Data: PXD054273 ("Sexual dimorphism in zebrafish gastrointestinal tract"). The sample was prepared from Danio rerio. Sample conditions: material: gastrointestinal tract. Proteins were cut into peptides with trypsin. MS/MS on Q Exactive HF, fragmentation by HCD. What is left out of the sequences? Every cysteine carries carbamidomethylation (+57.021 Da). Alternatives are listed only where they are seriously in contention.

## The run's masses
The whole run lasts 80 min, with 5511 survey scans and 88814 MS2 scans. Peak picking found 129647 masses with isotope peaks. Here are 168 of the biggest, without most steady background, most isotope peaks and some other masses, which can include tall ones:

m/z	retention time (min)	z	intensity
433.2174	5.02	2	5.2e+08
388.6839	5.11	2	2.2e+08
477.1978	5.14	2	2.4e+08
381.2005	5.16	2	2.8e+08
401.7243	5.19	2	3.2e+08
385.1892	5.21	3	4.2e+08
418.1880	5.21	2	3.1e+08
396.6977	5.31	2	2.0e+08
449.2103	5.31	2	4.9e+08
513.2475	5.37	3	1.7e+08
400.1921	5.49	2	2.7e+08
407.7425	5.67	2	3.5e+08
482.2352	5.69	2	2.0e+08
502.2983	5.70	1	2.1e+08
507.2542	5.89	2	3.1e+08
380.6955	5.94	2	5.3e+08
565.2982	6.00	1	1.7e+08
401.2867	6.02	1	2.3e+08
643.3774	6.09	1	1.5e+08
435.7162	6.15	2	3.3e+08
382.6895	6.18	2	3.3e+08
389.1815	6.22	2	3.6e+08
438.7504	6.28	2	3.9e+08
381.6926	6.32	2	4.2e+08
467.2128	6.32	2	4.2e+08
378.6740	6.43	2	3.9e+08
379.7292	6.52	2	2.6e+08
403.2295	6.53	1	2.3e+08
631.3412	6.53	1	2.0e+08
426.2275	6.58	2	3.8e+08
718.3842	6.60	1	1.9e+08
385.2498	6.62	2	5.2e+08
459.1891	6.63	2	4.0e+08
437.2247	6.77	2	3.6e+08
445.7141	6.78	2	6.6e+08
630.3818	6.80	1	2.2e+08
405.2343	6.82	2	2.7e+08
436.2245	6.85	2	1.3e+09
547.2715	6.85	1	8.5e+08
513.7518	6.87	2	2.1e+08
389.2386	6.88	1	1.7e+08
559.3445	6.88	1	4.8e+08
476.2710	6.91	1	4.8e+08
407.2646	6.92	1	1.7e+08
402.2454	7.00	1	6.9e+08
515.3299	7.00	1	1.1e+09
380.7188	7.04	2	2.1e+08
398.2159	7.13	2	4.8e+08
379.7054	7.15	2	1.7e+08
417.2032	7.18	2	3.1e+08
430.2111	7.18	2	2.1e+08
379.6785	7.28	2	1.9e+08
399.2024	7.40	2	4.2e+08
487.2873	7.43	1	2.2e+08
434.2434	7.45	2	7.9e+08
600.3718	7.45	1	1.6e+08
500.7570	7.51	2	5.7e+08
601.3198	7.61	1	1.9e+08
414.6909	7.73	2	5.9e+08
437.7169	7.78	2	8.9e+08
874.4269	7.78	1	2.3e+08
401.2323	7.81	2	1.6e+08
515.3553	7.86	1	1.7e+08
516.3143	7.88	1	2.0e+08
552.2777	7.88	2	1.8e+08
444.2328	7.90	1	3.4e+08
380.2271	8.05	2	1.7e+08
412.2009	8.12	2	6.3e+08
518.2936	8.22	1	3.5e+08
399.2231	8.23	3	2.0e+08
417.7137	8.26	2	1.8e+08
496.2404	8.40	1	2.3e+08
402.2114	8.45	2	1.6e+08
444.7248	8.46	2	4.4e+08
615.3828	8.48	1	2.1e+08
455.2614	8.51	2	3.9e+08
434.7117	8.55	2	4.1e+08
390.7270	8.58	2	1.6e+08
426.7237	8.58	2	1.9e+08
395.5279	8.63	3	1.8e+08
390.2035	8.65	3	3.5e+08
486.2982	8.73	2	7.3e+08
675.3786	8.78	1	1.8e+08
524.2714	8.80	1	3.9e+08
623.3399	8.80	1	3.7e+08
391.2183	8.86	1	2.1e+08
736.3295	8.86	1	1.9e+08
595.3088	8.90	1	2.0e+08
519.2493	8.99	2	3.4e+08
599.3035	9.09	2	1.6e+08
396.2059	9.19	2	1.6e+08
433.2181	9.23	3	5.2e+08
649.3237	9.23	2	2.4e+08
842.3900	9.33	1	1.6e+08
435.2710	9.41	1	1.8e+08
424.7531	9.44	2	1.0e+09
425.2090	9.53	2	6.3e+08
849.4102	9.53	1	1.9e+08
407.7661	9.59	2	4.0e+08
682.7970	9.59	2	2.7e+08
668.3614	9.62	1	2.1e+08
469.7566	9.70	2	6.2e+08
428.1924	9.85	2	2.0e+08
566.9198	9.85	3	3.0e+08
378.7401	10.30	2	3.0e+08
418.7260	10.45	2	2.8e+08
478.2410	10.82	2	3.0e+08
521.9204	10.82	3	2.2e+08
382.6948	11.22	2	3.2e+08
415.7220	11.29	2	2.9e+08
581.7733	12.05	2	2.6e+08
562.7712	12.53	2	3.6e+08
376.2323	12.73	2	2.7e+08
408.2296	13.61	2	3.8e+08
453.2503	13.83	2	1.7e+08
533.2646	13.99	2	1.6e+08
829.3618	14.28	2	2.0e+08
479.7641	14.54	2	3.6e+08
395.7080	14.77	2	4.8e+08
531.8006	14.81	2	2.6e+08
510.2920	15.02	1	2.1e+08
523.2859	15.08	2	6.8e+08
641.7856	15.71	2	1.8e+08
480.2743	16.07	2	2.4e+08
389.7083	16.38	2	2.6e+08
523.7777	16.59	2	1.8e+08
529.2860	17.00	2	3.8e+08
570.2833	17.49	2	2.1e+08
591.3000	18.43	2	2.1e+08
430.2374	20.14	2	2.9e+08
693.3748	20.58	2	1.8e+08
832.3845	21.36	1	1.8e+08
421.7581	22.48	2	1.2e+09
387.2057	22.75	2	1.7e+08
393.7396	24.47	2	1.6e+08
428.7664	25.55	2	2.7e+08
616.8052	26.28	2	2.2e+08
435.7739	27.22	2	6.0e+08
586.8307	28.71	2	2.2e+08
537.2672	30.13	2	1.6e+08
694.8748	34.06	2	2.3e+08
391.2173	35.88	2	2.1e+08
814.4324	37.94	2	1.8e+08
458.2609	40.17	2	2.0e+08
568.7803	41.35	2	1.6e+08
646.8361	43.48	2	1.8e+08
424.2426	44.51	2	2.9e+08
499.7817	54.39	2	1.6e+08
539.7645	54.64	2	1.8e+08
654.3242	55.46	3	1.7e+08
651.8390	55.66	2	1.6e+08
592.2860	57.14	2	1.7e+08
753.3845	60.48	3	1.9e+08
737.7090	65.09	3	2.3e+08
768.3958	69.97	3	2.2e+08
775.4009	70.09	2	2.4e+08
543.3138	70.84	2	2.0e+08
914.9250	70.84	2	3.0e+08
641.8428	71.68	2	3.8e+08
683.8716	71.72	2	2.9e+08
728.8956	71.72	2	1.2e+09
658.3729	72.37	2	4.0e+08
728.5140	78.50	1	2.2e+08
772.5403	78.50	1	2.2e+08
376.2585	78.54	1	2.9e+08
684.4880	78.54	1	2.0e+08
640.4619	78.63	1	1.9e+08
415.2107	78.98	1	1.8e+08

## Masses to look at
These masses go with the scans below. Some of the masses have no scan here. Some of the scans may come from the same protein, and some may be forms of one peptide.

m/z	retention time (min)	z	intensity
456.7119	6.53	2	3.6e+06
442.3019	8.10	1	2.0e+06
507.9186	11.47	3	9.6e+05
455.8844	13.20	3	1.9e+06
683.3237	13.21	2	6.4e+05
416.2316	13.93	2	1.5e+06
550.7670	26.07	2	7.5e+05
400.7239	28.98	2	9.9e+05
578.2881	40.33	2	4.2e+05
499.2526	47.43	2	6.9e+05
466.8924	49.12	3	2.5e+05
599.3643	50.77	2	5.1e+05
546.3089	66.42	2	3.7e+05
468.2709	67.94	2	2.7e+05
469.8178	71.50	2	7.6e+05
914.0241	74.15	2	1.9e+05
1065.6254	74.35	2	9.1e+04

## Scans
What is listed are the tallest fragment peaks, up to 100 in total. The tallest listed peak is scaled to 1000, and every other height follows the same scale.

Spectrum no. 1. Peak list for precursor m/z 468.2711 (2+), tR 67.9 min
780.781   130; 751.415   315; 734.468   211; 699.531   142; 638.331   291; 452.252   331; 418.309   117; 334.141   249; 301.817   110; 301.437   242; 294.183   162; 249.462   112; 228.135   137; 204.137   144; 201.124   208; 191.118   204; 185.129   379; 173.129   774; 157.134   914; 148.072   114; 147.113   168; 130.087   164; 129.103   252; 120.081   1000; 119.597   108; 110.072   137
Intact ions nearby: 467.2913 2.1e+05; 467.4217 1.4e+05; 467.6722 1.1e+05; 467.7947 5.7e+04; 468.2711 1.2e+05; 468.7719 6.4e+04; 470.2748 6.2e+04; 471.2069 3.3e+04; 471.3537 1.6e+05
Candidates, best first:
- AILWTFGK (0.99)
Labelled peaks:
120.08 imm(F)
157.13 a2+
185.13 b2+
452.25 y4+
751.42 y6+
638.33 y5+
129.10 y1-H2O+
147.11 y1+
130.09 y1-NH3+
204.14 y2+

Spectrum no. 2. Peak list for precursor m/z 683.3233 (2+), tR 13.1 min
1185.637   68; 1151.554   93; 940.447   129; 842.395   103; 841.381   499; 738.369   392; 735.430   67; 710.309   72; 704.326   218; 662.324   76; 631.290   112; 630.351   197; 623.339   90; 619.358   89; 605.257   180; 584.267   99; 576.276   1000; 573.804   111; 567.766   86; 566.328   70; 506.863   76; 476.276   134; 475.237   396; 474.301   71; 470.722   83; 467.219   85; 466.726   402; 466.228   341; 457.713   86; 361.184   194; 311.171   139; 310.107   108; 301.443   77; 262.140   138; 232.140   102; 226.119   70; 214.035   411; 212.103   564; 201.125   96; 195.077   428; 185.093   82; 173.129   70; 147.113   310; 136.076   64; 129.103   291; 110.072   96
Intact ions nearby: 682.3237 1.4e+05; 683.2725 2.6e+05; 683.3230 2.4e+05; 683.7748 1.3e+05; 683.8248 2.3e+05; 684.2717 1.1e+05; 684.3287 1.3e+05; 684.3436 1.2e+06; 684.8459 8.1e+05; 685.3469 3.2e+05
Candidates, best first:
- VDPNVHVEDEGR (0.99)
Labelled peaks:
576.28 y10++
841.38 y7+
704.33 y6+
361.18 y3+
605.26 y5+
311.17 PNV internal
940.45 y8+
232.14 y2+
110.07 imm(H)
1151.55 y10+
567.77 b10++
470.72 y8++
662.32 b6+

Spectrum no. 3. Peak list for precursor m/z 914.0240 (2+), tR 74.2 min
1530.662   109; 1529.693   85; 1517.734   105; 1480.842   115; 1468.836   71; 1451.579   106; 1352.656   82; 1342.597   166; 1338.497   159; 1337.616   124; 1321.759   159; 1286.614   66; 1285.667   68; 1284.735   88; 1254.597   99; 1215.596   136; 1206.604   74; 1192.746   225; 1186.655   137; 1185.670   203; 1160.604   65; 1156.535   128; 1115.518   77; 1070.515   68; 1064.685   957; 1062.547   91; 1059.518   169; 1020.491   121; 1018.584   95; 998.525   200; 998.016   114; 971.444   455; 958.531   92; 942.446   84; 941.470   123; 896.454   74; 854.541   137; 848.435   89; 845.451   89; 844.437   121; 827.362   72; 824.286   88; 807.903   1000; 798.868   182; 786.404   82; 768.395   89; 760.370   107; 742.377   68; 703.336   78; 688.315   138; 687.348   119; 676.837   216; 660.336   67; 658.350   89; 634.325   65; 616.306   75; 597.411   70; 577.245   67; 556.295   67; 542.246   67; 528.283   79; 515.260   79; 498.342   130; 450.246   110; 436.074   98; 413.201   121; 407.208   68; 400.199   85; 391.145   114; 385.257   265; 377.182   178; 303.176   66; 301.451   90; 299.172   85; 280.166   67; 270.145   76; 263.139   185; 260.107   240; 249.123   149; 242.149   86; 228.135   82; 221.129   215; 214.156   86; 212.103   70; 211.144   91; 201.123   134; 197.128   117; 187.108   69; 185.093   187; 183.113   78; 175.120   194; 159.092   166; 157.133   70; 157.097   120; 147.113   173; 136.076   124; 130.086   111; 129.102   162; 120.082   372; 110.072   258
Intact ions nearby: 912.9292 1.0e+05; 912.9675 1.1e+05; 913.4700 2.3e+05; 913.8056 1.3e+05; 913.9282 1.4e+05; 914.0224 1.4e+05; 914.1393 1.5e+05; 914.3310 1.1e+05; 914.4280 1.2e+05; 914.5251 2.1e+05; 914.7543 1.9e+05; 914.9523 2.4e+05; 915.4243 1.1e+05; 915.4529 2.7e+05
Candidates, best first:
- LSSAFEQPLGSLVLPIR (0.99)
Labelled peaks:
1064.69 y10+
120.08 imm(F)
385.26 y3+
1192.75 y11+
175.12 y1+
854.54 y8+
201.12 b2+
498.34 y4+
183.11 b2-H2O+
270.15 b3-H2O+
597.41 y5+
Apparently also in the isolation window: LGGASVWTLDFDDFAGR, charge 2, m/z 913.94; its peaks: b3+ 228.14, b4+ 299.17, y3+ 303.18, y4+ 450.25, y10+ 1156.54

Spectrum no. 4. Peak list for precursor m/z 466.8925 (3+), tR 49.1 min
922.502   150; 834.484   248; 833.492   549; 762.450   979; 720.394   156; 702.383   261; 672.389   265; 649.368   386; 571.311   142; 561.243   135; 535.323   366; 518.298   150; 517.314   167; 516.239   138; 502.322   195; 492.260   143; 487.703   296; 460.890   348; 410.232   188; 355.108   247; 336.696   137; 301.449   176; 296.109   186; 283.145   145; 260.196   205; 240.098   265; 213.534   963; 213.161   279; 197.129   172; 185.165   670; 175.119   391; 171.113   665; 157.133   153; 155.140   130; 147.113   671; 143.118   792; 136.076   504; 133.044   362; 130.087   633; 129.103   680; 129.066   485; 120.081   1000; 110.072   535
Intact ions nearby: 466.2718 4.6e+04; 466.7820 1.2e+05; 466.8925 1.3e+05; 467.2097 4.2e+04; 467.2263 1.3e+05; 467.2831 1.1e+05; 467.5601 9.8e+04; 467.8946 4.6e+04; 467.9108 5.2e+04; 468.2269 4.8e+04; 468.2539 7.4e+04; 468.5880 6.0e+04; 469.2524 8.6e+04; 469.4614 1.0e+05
Candidates, best first:
- QQCYFHQFLK (0.99)
Labelled peaks:
120.08 imm(F)
129.10 y1-H2O+
147.11 y1+
130.09 y1-NH3+
110.07 imm(H)
136.08 imm(Y)
535.32 y4+
133.04 imm(C(cam))
460.89 p-H2O+++
487.70 b7-H2O++
672.39 y5+
240.10 b2-NH3+
260.20 y2+
410.23 y6++
517.31 y4-H2O+
518.30 y4-NH3+
336.70 y5++
561.24 b8-H2O++

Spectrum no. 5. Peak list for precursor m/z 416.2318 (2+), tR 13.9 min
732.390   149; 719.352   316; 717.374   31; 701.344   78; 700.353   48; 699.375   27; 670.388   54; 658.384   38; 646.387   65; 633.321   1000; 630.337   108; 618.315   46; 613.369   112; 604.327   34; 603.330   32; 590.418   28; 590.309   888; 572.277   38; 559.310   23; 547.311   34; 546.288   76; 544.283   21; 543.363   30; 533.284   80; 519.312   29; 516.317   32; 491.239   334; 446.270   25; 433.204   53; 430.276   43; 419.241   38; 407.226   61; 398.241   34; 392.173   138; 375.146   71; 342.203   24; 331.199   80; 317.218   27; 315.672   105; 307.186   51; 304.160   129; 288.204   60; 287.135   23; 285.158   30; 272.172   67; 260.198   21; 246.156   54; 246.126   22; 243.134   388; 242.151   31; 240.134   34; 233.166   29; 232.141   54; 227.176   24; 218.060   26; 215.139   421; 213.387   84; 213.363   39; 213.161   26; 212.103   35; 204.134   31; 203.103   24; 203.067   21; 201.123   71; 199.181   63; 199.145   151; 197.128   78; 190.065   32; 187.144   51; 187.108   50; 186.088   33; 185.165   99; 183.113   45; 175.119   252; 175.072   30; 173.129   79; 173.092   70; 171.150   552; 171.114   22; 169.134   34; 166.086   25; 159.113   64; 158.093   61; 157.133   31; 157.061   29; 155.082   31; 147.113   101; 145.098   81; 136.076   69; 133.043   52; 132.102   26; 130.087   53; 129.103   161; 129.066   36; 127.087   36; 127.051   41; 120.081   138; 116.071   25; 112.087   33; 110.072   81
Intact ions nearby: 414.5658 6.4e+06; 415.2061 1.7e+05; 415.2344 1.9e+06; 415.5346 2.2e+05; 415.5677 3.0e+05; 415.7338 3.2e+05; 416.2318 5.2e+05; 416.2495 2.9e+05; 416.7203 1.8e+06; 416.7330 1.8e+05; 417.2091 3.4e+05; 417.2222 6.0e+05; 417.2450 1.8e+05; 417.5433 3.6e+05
Candidates, best first:
- VVSLEER (0.95)
Labelled peaks:
633.32 y5+
171.15 a2+
175.12 y1+
199.15 b2+
732.39 y6+
304.16 y2+
546.29 y4+
158.09 y1-NH3+
407.23 p-H2O++
433.20 y3+
112.09 imm(R-NH3)
287.14 y2-NH3+

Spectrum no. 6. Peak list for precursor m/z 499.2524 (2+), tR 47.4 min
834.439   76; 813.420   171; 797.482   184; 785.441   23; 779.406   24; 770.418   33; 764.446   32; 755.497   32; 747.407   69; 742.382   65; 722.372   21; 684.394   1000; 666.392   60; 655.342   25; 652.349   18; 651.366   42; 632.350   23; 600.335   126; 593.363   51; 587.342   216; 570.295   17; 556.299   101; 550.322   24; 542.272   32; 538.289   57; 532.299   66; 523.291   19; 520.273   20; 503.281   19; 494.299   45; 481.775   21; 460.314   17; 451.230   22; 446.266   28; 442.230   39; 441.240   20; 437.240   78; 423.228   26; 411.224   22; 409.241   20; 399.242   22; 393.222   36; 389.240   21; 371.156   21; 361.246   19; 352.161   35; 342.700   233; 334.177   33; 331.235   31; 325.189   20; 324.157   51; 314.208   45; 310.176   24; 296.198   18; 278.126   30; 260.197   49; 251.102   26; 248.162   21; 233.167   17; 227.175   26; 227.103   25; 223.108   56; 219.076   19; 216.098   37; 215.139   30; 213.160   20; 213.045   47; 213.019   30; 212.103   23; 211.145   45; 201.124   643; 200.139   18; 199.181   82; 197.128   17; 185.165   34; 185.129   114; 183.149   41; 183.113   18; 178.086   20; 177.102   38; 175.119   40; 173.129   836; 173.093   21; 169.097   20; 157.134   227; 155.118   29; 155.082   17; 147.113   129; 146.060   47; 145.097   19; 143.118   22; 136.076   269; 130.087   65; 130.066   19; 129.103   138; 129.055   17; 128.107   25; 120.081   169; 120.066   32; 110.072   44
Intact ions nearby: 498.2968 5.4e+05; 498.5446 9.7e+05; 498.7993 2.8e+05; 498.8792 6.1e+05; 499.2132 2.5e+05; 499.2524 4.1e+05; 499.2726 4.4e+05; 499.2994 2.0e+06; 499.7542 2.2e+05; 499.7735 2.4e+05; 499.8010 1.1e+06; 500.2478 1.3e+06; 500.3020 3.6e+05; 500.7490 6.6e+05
Candidates, best first:
- YSFPNLEK (0.90)
Labelled peaks:
136.08 imm(Y)
120.08 imm(F)
129.10 y1-H2O+
147.11 y1+
600.34 y5+
834.44 y7+
747.41 y6+
130.09 y1-NH3+
223.11 a2+
251.10 b2+
389.24 y3+
503.28 y4+

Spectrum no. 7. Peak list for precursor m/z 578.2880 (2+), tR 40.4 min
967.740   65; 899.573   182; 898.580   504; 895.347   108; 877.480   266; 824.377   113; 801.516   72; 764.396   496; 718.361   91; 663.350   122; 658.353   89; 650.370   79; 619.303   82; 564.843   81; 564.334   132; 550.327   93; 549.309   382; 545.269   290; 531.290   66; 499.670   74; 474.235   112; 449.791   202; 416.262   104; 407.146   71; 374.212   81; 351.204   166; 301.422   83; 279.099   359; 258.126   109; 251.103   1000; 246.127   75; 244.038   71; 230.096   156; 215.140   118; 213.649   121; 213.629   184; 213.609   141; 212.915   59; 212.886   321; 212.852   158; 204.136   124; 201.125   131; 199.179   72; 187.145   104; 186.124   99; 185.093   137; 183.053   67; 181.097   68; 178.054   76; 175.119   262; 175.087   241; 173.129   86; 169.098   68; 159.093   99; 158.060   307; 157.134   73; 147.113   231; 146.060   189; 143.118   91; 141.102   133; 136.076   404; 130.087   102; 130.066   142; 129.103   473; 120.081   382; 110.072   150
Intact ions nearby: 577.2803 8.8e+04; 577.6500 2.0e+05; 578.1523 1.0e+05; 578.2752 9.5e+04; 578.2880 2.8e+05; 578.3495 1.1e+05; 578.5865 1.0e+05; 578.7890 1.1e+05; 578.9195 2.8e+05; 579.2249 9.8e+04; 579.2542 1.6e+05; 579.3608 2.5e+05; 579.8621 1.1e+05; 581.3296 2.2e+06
Candidates, best first:
- DYITNPTFGK (0.99)
Labelled peaks:
251.10 a2+
764.40 y7+
129.10 y1-H2O+
136.08 imm(Y)
120.08 imm(F)
549.31 y5+
279.10 b2+
877.48 y8+
147.11 y1+
351.20 y3+
204.14 y2+
663.35 y6+
130.09 y1-NH3+
186.12 y2-H2O+
531.29 y5-H2O+

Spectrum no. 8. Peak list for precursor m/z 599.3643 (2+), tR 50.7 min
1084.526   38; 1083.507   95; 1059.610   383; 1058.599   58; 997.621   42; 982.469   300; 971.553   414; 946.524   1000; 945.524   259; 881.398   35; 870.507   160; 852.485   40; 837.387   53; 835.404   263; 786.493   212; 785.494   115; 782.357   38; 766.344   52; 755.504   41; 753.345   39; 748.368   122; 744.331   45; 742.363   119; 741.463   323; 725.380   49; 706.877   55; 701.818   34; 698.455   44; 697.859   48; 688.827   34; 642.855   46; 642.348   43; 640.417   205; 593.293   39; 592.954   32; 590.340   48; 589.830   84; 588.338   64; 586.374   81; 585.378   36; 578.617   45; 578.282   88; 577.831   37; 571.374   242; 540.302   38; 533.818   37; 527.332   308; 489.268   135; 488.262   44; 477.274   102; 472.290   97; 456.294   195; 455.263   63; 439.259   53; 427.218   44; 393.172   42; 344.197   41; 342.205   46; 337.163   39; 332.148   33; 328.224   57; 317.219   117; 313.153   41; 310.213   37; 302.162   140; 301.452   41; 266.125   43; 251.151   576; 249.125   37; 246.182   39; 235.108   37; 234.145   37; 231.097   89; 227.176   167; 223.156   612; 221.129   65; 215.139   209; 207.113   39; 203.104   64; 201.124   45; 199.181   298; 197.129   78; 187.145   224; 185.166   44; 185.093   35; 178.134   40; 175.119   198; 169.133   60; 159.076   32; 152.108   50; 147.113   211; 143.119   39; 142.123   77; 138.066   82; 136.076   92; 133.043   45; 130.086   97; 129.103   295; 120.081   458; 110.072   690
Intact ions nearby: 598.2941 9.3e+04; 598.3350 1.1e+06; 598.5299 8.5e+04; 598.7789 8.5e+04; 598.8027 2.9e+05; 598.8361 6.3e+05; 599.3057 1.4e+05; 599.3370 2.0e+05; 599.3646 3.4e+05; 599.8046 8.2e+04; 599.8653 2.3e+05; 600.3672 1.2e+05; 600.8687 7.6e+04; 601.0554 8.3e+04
Candidates, best first:
- LLTETIAPAIR (0.99)
Labelled peaks:
971.55 y9+
741.46 y7+
527.33 y5+
199.18 a2+
640.42 y6+
175.12 y1+
456.29 y4+
227.18 b2+
870.51 y8+
477.27 y9-H2O++
328.22 b3+
439.26 b4-H2O+
540.30 b5-H2O+
310.21 b3-H2O+
533.82 y10-H2O++
332.15 TET internal
Apparently also in the isolation window: LTFSCVGDGLK, charge 2, m/z 598.80; its peaks: y1+ 147.11, b2+ 215.14, y3+ 317.22, y5+ 489.27, y6+ 588.34, y7+ 748.37, y8+ 835.40, y9+ 982.47

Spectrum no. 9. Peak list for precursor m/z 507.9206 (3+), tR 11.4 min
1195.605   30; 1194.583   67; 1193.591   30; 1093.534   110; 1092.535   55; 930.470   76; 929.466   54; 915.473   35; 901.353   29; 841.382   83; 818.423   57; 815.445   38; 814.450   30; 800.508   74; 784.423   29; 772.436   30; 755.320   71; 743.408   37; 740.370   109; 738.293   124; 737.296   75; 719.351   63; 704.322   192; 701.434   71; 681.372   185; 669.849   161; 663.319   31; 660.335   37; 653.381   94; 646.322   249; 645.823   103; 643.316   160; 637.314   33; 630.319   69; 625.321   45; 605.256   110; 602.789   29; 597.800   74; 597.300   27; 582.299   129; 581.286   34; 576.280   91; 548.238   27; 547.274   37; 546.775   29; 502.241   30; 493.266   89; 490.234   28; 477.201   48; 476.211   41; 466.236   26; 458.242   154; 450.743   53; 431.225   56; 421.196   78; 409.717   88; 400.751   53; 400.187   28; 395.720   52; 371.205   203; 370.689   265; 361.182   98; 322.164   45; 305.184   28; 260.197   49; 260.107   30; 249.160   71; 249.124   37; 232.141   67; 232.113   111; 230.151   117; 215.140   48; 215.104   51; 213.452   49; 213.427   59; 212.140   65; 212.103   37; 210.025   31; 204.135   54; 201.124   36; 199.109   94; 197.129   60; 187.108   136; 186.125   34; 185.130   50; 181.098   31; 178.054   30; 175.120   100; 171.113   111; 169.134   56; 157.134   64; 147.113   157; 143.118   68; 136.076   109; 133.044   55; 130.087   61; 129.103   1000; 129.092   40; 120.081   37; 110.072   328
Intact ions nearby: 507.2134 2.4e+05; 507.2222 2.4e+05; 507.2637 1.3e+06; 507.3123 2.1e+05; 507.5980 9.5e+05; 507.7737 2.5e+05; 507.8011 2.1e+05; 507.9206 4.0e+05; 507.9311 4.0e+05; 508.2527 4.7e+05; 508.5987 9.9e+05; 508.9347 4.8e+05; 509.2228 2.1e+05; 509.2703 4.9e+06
Against scan 2, the neutral mass is about 156.11 Da heavier. The peaks in common include scan 2's y2+, y3+, y5+, y6+, y7+ and y10++. Shifted by that mass: that scan's b6+ to 818.42 (b7+ here).
Candidates, best first:
- RVDPNVHVEDEGR (0.99)
Labelled peaks:
110.07 imm(H)
371.21 b3+
704.32 y6+
681.37 b6+
582.30 b5+
605.26 y5+
175.12 y1+
361.18 y3+
576.28 y10++
409.72 b7++
841.38 y7+
421.20 y7++
232.14 y2+
818.42 b7+
450.74 b8-NH3++
476.21 y4+
581.29 b10++
181.10 y3++
502.24 p-NH3+++

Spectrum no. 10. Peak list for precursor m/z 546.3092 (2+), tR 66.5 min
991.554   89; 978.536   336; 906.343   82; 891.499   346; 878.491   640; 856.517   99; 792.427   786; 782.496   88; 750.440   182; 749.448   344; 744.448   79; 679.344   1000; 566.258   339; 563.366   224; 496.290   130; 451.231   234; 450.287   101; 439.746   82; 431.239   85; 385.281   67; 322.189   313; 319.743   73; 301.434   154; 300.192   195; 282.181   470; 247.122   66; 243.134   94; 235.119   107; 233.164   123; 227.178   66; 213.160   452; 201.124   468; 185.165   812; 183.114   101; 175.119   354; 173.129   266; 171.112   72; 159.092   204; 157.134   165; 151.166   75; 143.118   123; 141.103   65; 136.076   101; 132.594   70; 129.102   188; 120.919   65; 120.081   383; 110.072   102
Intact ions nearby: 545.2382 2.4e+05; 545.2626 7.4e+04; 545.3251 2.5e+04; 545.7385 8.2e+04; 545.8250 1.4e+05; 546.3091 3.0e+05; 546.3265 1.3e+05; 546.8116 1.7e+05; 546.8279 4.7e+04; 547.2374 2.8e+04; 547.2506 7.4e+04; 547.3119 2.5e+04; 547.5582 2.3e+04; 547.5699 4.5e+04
Candidates, best first:
- LSVIIDEFR (0.99)
Labelled peaks:
679.34 y5+
792.43 y6+
282.18 b3-H2O+
201.12 b2+
120.08 imm(F)
175.12 y1+
891.50 y7+
566.26 y4+
978.54 y8+
322.19 y2+
173.13 a2+
451.23 y3+
300.19 b3+
183.11 b2-H2O+
227.18 II internal
Apparently also in the isolation window: VLEWIFKR, charge 2, m/z 545.82; its peaks: b2+ 213.16, y3+ 450.29, y4+ 563.37, y5+ 749.45, y6+ 878.49

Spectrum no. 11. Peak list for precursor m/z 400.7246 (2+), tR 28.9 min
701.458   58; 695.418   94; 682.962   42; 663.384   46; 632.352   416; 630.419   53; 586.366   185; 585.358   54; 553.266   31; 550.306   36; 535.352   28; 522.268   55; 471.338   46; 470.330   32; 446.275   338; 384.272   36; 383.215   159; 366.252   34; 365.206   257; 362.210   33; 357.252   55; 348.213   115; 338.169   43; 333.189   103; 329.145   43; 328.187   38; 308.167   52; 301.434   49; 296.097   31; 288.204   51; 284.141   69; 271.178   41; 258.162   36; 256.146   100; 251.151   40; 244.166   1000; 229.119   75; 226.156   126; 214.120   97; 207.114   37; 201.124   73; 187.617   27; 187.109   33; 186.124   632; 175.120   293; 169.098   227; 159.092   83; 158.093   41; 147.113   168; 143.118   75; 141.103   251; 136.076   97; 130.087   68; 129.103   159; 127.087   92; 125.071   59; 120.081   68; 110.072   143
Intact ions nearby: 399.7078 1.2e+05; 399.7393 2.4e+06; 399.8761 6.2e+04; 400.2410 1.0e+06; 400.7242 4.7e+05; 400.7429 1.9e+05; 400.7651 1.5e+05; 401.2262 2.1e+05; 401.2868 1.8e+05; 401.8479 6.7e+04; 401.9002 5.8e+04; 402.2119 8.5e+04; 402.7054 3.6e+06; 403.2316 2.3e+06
Candidates, best first:
- APWLSAR (0.95)
Labelled peaks:
632.35 y5+
446.28 y4+
175.12 y1+
365.21 y6++
141.10 a2+
169.10 b2+
333.19 y3+
159.09 imm(W)
308.17 y5-NH3++
158.09 y1-NH3+

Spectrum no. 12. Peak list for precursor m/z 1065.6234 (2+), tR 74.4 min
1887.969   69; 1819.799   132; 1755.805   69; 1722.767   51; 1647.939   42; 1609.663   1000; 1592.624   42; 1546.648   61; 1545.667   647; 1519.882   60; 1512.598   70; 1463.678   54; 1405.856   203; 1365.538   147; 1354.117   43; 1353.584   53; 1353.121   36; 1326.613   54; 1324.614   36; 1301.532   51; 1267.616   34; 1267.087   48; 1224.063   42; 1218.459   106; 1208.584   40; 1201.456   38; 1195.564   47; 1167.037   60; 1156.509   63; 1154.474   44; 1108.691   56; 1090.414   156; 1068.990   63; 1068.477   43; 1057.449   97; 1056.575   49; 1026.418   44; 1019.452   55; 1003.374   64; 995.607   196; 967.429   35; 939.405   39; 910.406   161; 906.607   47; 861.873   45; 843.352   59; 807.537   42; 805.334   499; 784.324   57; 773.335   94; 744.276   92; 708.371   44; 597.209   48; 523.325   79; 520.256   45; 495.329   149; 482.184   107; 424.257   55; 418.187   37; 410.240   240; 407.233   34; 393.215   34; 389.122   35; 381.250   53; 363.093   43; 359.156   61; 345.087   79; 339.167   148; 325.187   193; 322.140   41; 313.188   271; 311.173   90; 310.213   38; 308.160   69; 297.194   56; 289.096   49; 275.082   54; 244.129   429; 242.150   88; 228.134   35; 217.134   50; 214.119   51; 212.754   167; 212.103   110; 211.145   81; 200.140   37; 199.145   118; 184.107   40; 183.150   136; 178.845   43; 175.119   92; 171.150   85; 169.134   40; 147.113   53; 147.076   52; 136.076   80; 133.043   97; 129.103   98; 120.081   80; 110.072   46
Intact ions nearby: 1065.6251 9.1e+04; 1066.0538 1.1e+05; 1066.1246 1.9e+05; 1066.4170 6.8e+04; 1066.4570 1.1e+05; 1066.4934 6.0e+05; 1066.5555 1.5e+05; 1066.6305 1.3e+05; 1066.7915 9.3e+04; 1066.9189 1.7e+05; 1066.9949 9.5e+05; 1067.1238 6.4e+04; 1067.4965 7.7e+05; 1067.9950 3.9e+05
Candidates, best first:
- QIIQQNPSLLPALLQQLGR (0.45)
- QIIQQNPSLLPALLQQIGR (0.45)
I/L variants: identical fragment masses.
Labelled peaks under the best match:
1405.86 y13+
995.61 y9+
175.12 y1+
242.15 b2+
1519.88 y14+
1108.69 y10+
708.37 b6-NH3+
1647.94 y15+

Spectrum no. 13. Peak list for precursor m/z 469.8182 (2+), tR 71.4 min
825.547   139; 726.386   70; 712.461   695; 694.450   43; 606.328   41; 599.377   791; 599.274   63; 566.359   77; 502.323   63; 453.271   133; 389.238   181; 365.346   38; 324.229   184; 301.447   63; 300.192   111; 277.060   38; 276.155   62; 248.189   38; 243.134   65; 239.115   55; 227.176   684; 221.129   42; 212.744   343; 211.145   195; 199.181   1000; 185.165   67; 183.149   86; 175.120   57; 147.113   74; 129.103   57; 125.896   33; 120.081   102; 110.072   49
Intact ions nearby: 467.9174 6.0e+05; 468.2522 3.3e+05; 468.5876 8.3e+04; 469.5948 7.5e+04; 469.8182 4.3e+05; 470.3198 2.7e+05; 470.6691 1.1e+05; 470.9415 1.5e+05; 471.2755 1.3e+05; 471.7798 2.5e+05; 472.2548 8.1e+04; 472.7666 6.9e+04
Candidates, best first:
- LLLPLLEK (0.99)
Labelled peaks:
199.18 a2+
599.38 y5+
712.46 y6+
227.18 b2+
211.15 LP internal
324.23 LLP internal
389.24 y3+
825.55 y7+
453.27 PLLE internal
300.19 y5++
183.15 LP-CO internal
147.11 y1+
243.13 LE internal
502.32 y4+
276.16 y2+
129.10 y1-H2O+
694.45 y6-H2O+

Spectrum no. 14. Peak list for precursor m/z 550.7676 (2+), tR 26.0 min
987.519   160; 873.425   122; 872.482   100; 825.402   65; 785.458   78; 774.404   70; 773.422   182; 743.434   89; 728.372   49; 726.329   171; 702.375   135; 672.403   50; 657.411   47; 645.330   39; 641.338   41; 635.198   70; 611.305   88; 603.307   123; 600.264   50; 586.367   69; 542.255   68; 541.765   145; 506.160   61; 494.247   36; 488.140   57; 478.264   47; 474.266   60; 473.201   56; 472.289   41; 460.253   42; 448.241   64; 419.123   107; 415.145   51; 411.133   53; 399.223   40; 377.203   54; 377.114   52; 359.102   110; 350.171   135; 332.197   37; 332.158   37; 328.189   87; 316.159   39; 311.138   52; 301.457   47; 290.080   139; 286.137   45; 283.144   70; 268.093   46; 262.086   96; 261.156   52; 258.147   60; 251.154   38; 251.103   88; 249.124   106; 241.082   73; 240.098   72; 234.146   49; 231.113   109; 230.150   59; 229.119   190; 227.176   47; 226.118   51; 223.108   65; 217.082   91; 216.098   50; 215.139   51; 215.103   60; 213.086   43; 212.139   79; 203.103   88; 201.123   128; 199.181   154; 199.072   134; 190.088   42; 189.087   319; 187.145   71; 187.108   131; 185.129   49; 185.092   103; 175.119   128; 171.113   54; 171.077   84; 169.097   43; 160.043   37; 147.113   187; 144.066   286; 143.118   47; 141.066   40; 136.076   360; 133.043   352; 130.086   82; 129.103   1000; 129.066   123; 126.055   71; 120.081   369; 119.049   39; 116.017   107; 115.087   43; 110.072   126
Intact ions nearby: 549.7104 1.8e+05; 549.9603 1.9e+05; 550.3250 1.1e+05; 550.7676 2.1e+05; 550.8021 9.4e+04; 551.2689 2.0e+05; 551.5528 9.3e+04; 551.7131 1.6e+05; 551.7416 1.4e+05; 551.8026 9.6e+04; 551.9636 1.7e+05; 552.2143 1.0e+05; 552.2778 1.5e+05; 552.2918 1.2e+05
Candidates, best first:
- QFVDYATEK (0.99)
Labelled peaks:
129.10 y1-H2O+
120.08 imm(F)
136.08 imm(Y)
147.11 y1+
726.33 y6+
541.77 p-H2O++
611.31 y5+
130.09 y1-NH3+
542.26 p-NH3++
825.40 y7+
448.24 y4+
258.15 y2-H2O+
473.20 b4-NH3+
377.20 y3+

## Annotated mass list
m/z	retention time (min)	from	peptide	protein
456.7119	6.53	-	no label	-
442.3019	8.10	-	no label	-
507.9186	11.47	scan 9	RVDPNVHVEDEGR	lman2lb
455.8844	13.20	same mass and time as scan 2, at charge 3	VDPNVHVEDEGR	lman2lb
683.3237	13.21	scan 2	VDPNVHVEDEGR	lman2lb
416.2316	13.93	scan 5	VVSLEER	mfn1b
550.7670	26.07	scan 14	QFVDYATEK	mfn1b
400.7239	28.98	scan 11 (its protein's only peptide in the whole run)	APWLSAR	ccl34b.9 (rests on one peptide)
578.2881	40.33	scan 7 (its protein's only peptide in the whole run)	DYITNPTFGK	tmem161b (rests on one peptide)
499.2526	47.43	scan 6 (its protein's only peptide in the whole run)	YSFPNLEK	enpp4 (rests on one peptide)
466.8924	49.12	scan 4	QQCYFHQFLK	slc3a1
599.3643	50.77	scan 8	LLTETIAPAIR	esyt1b
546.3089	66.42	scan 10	LSVIIDEFR	mfn1b
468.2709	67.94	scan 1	AILWTFGK	esyt1b
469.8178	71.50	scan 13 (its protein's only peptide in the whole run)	LLLPLLEK	ranbp2 (rests on one peptide)
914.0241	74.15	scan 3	LSSAFEQPLGSLVLPIR	esyt1b
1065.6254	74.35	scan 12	QIIQQNPSLLPALLQQLGR (I or L uncertain)	rad23ab

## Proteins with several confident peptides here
- Scans 1, 3 and 8: 3 peptides of Extended synaptotagmin-1 isoform X1 (esyt1b, A0A8N7T8M6). These scans cover residues 39-46, 146-156 and 1192-1208 of its 1827 residues.
- Scans 2 and 9: 2 peptides of Lectin, mannose-binding 2-like b (lman2lb, Q08C89). These scans cover residues 303-315 of its 354 residues.
- Scans 5, 10 and 14: 3 peptides of Mitofusin 1 (mfn1b, Q6PFP9). These scans cover residues 363-369, 416-424 and 647-655 of its 740 residues.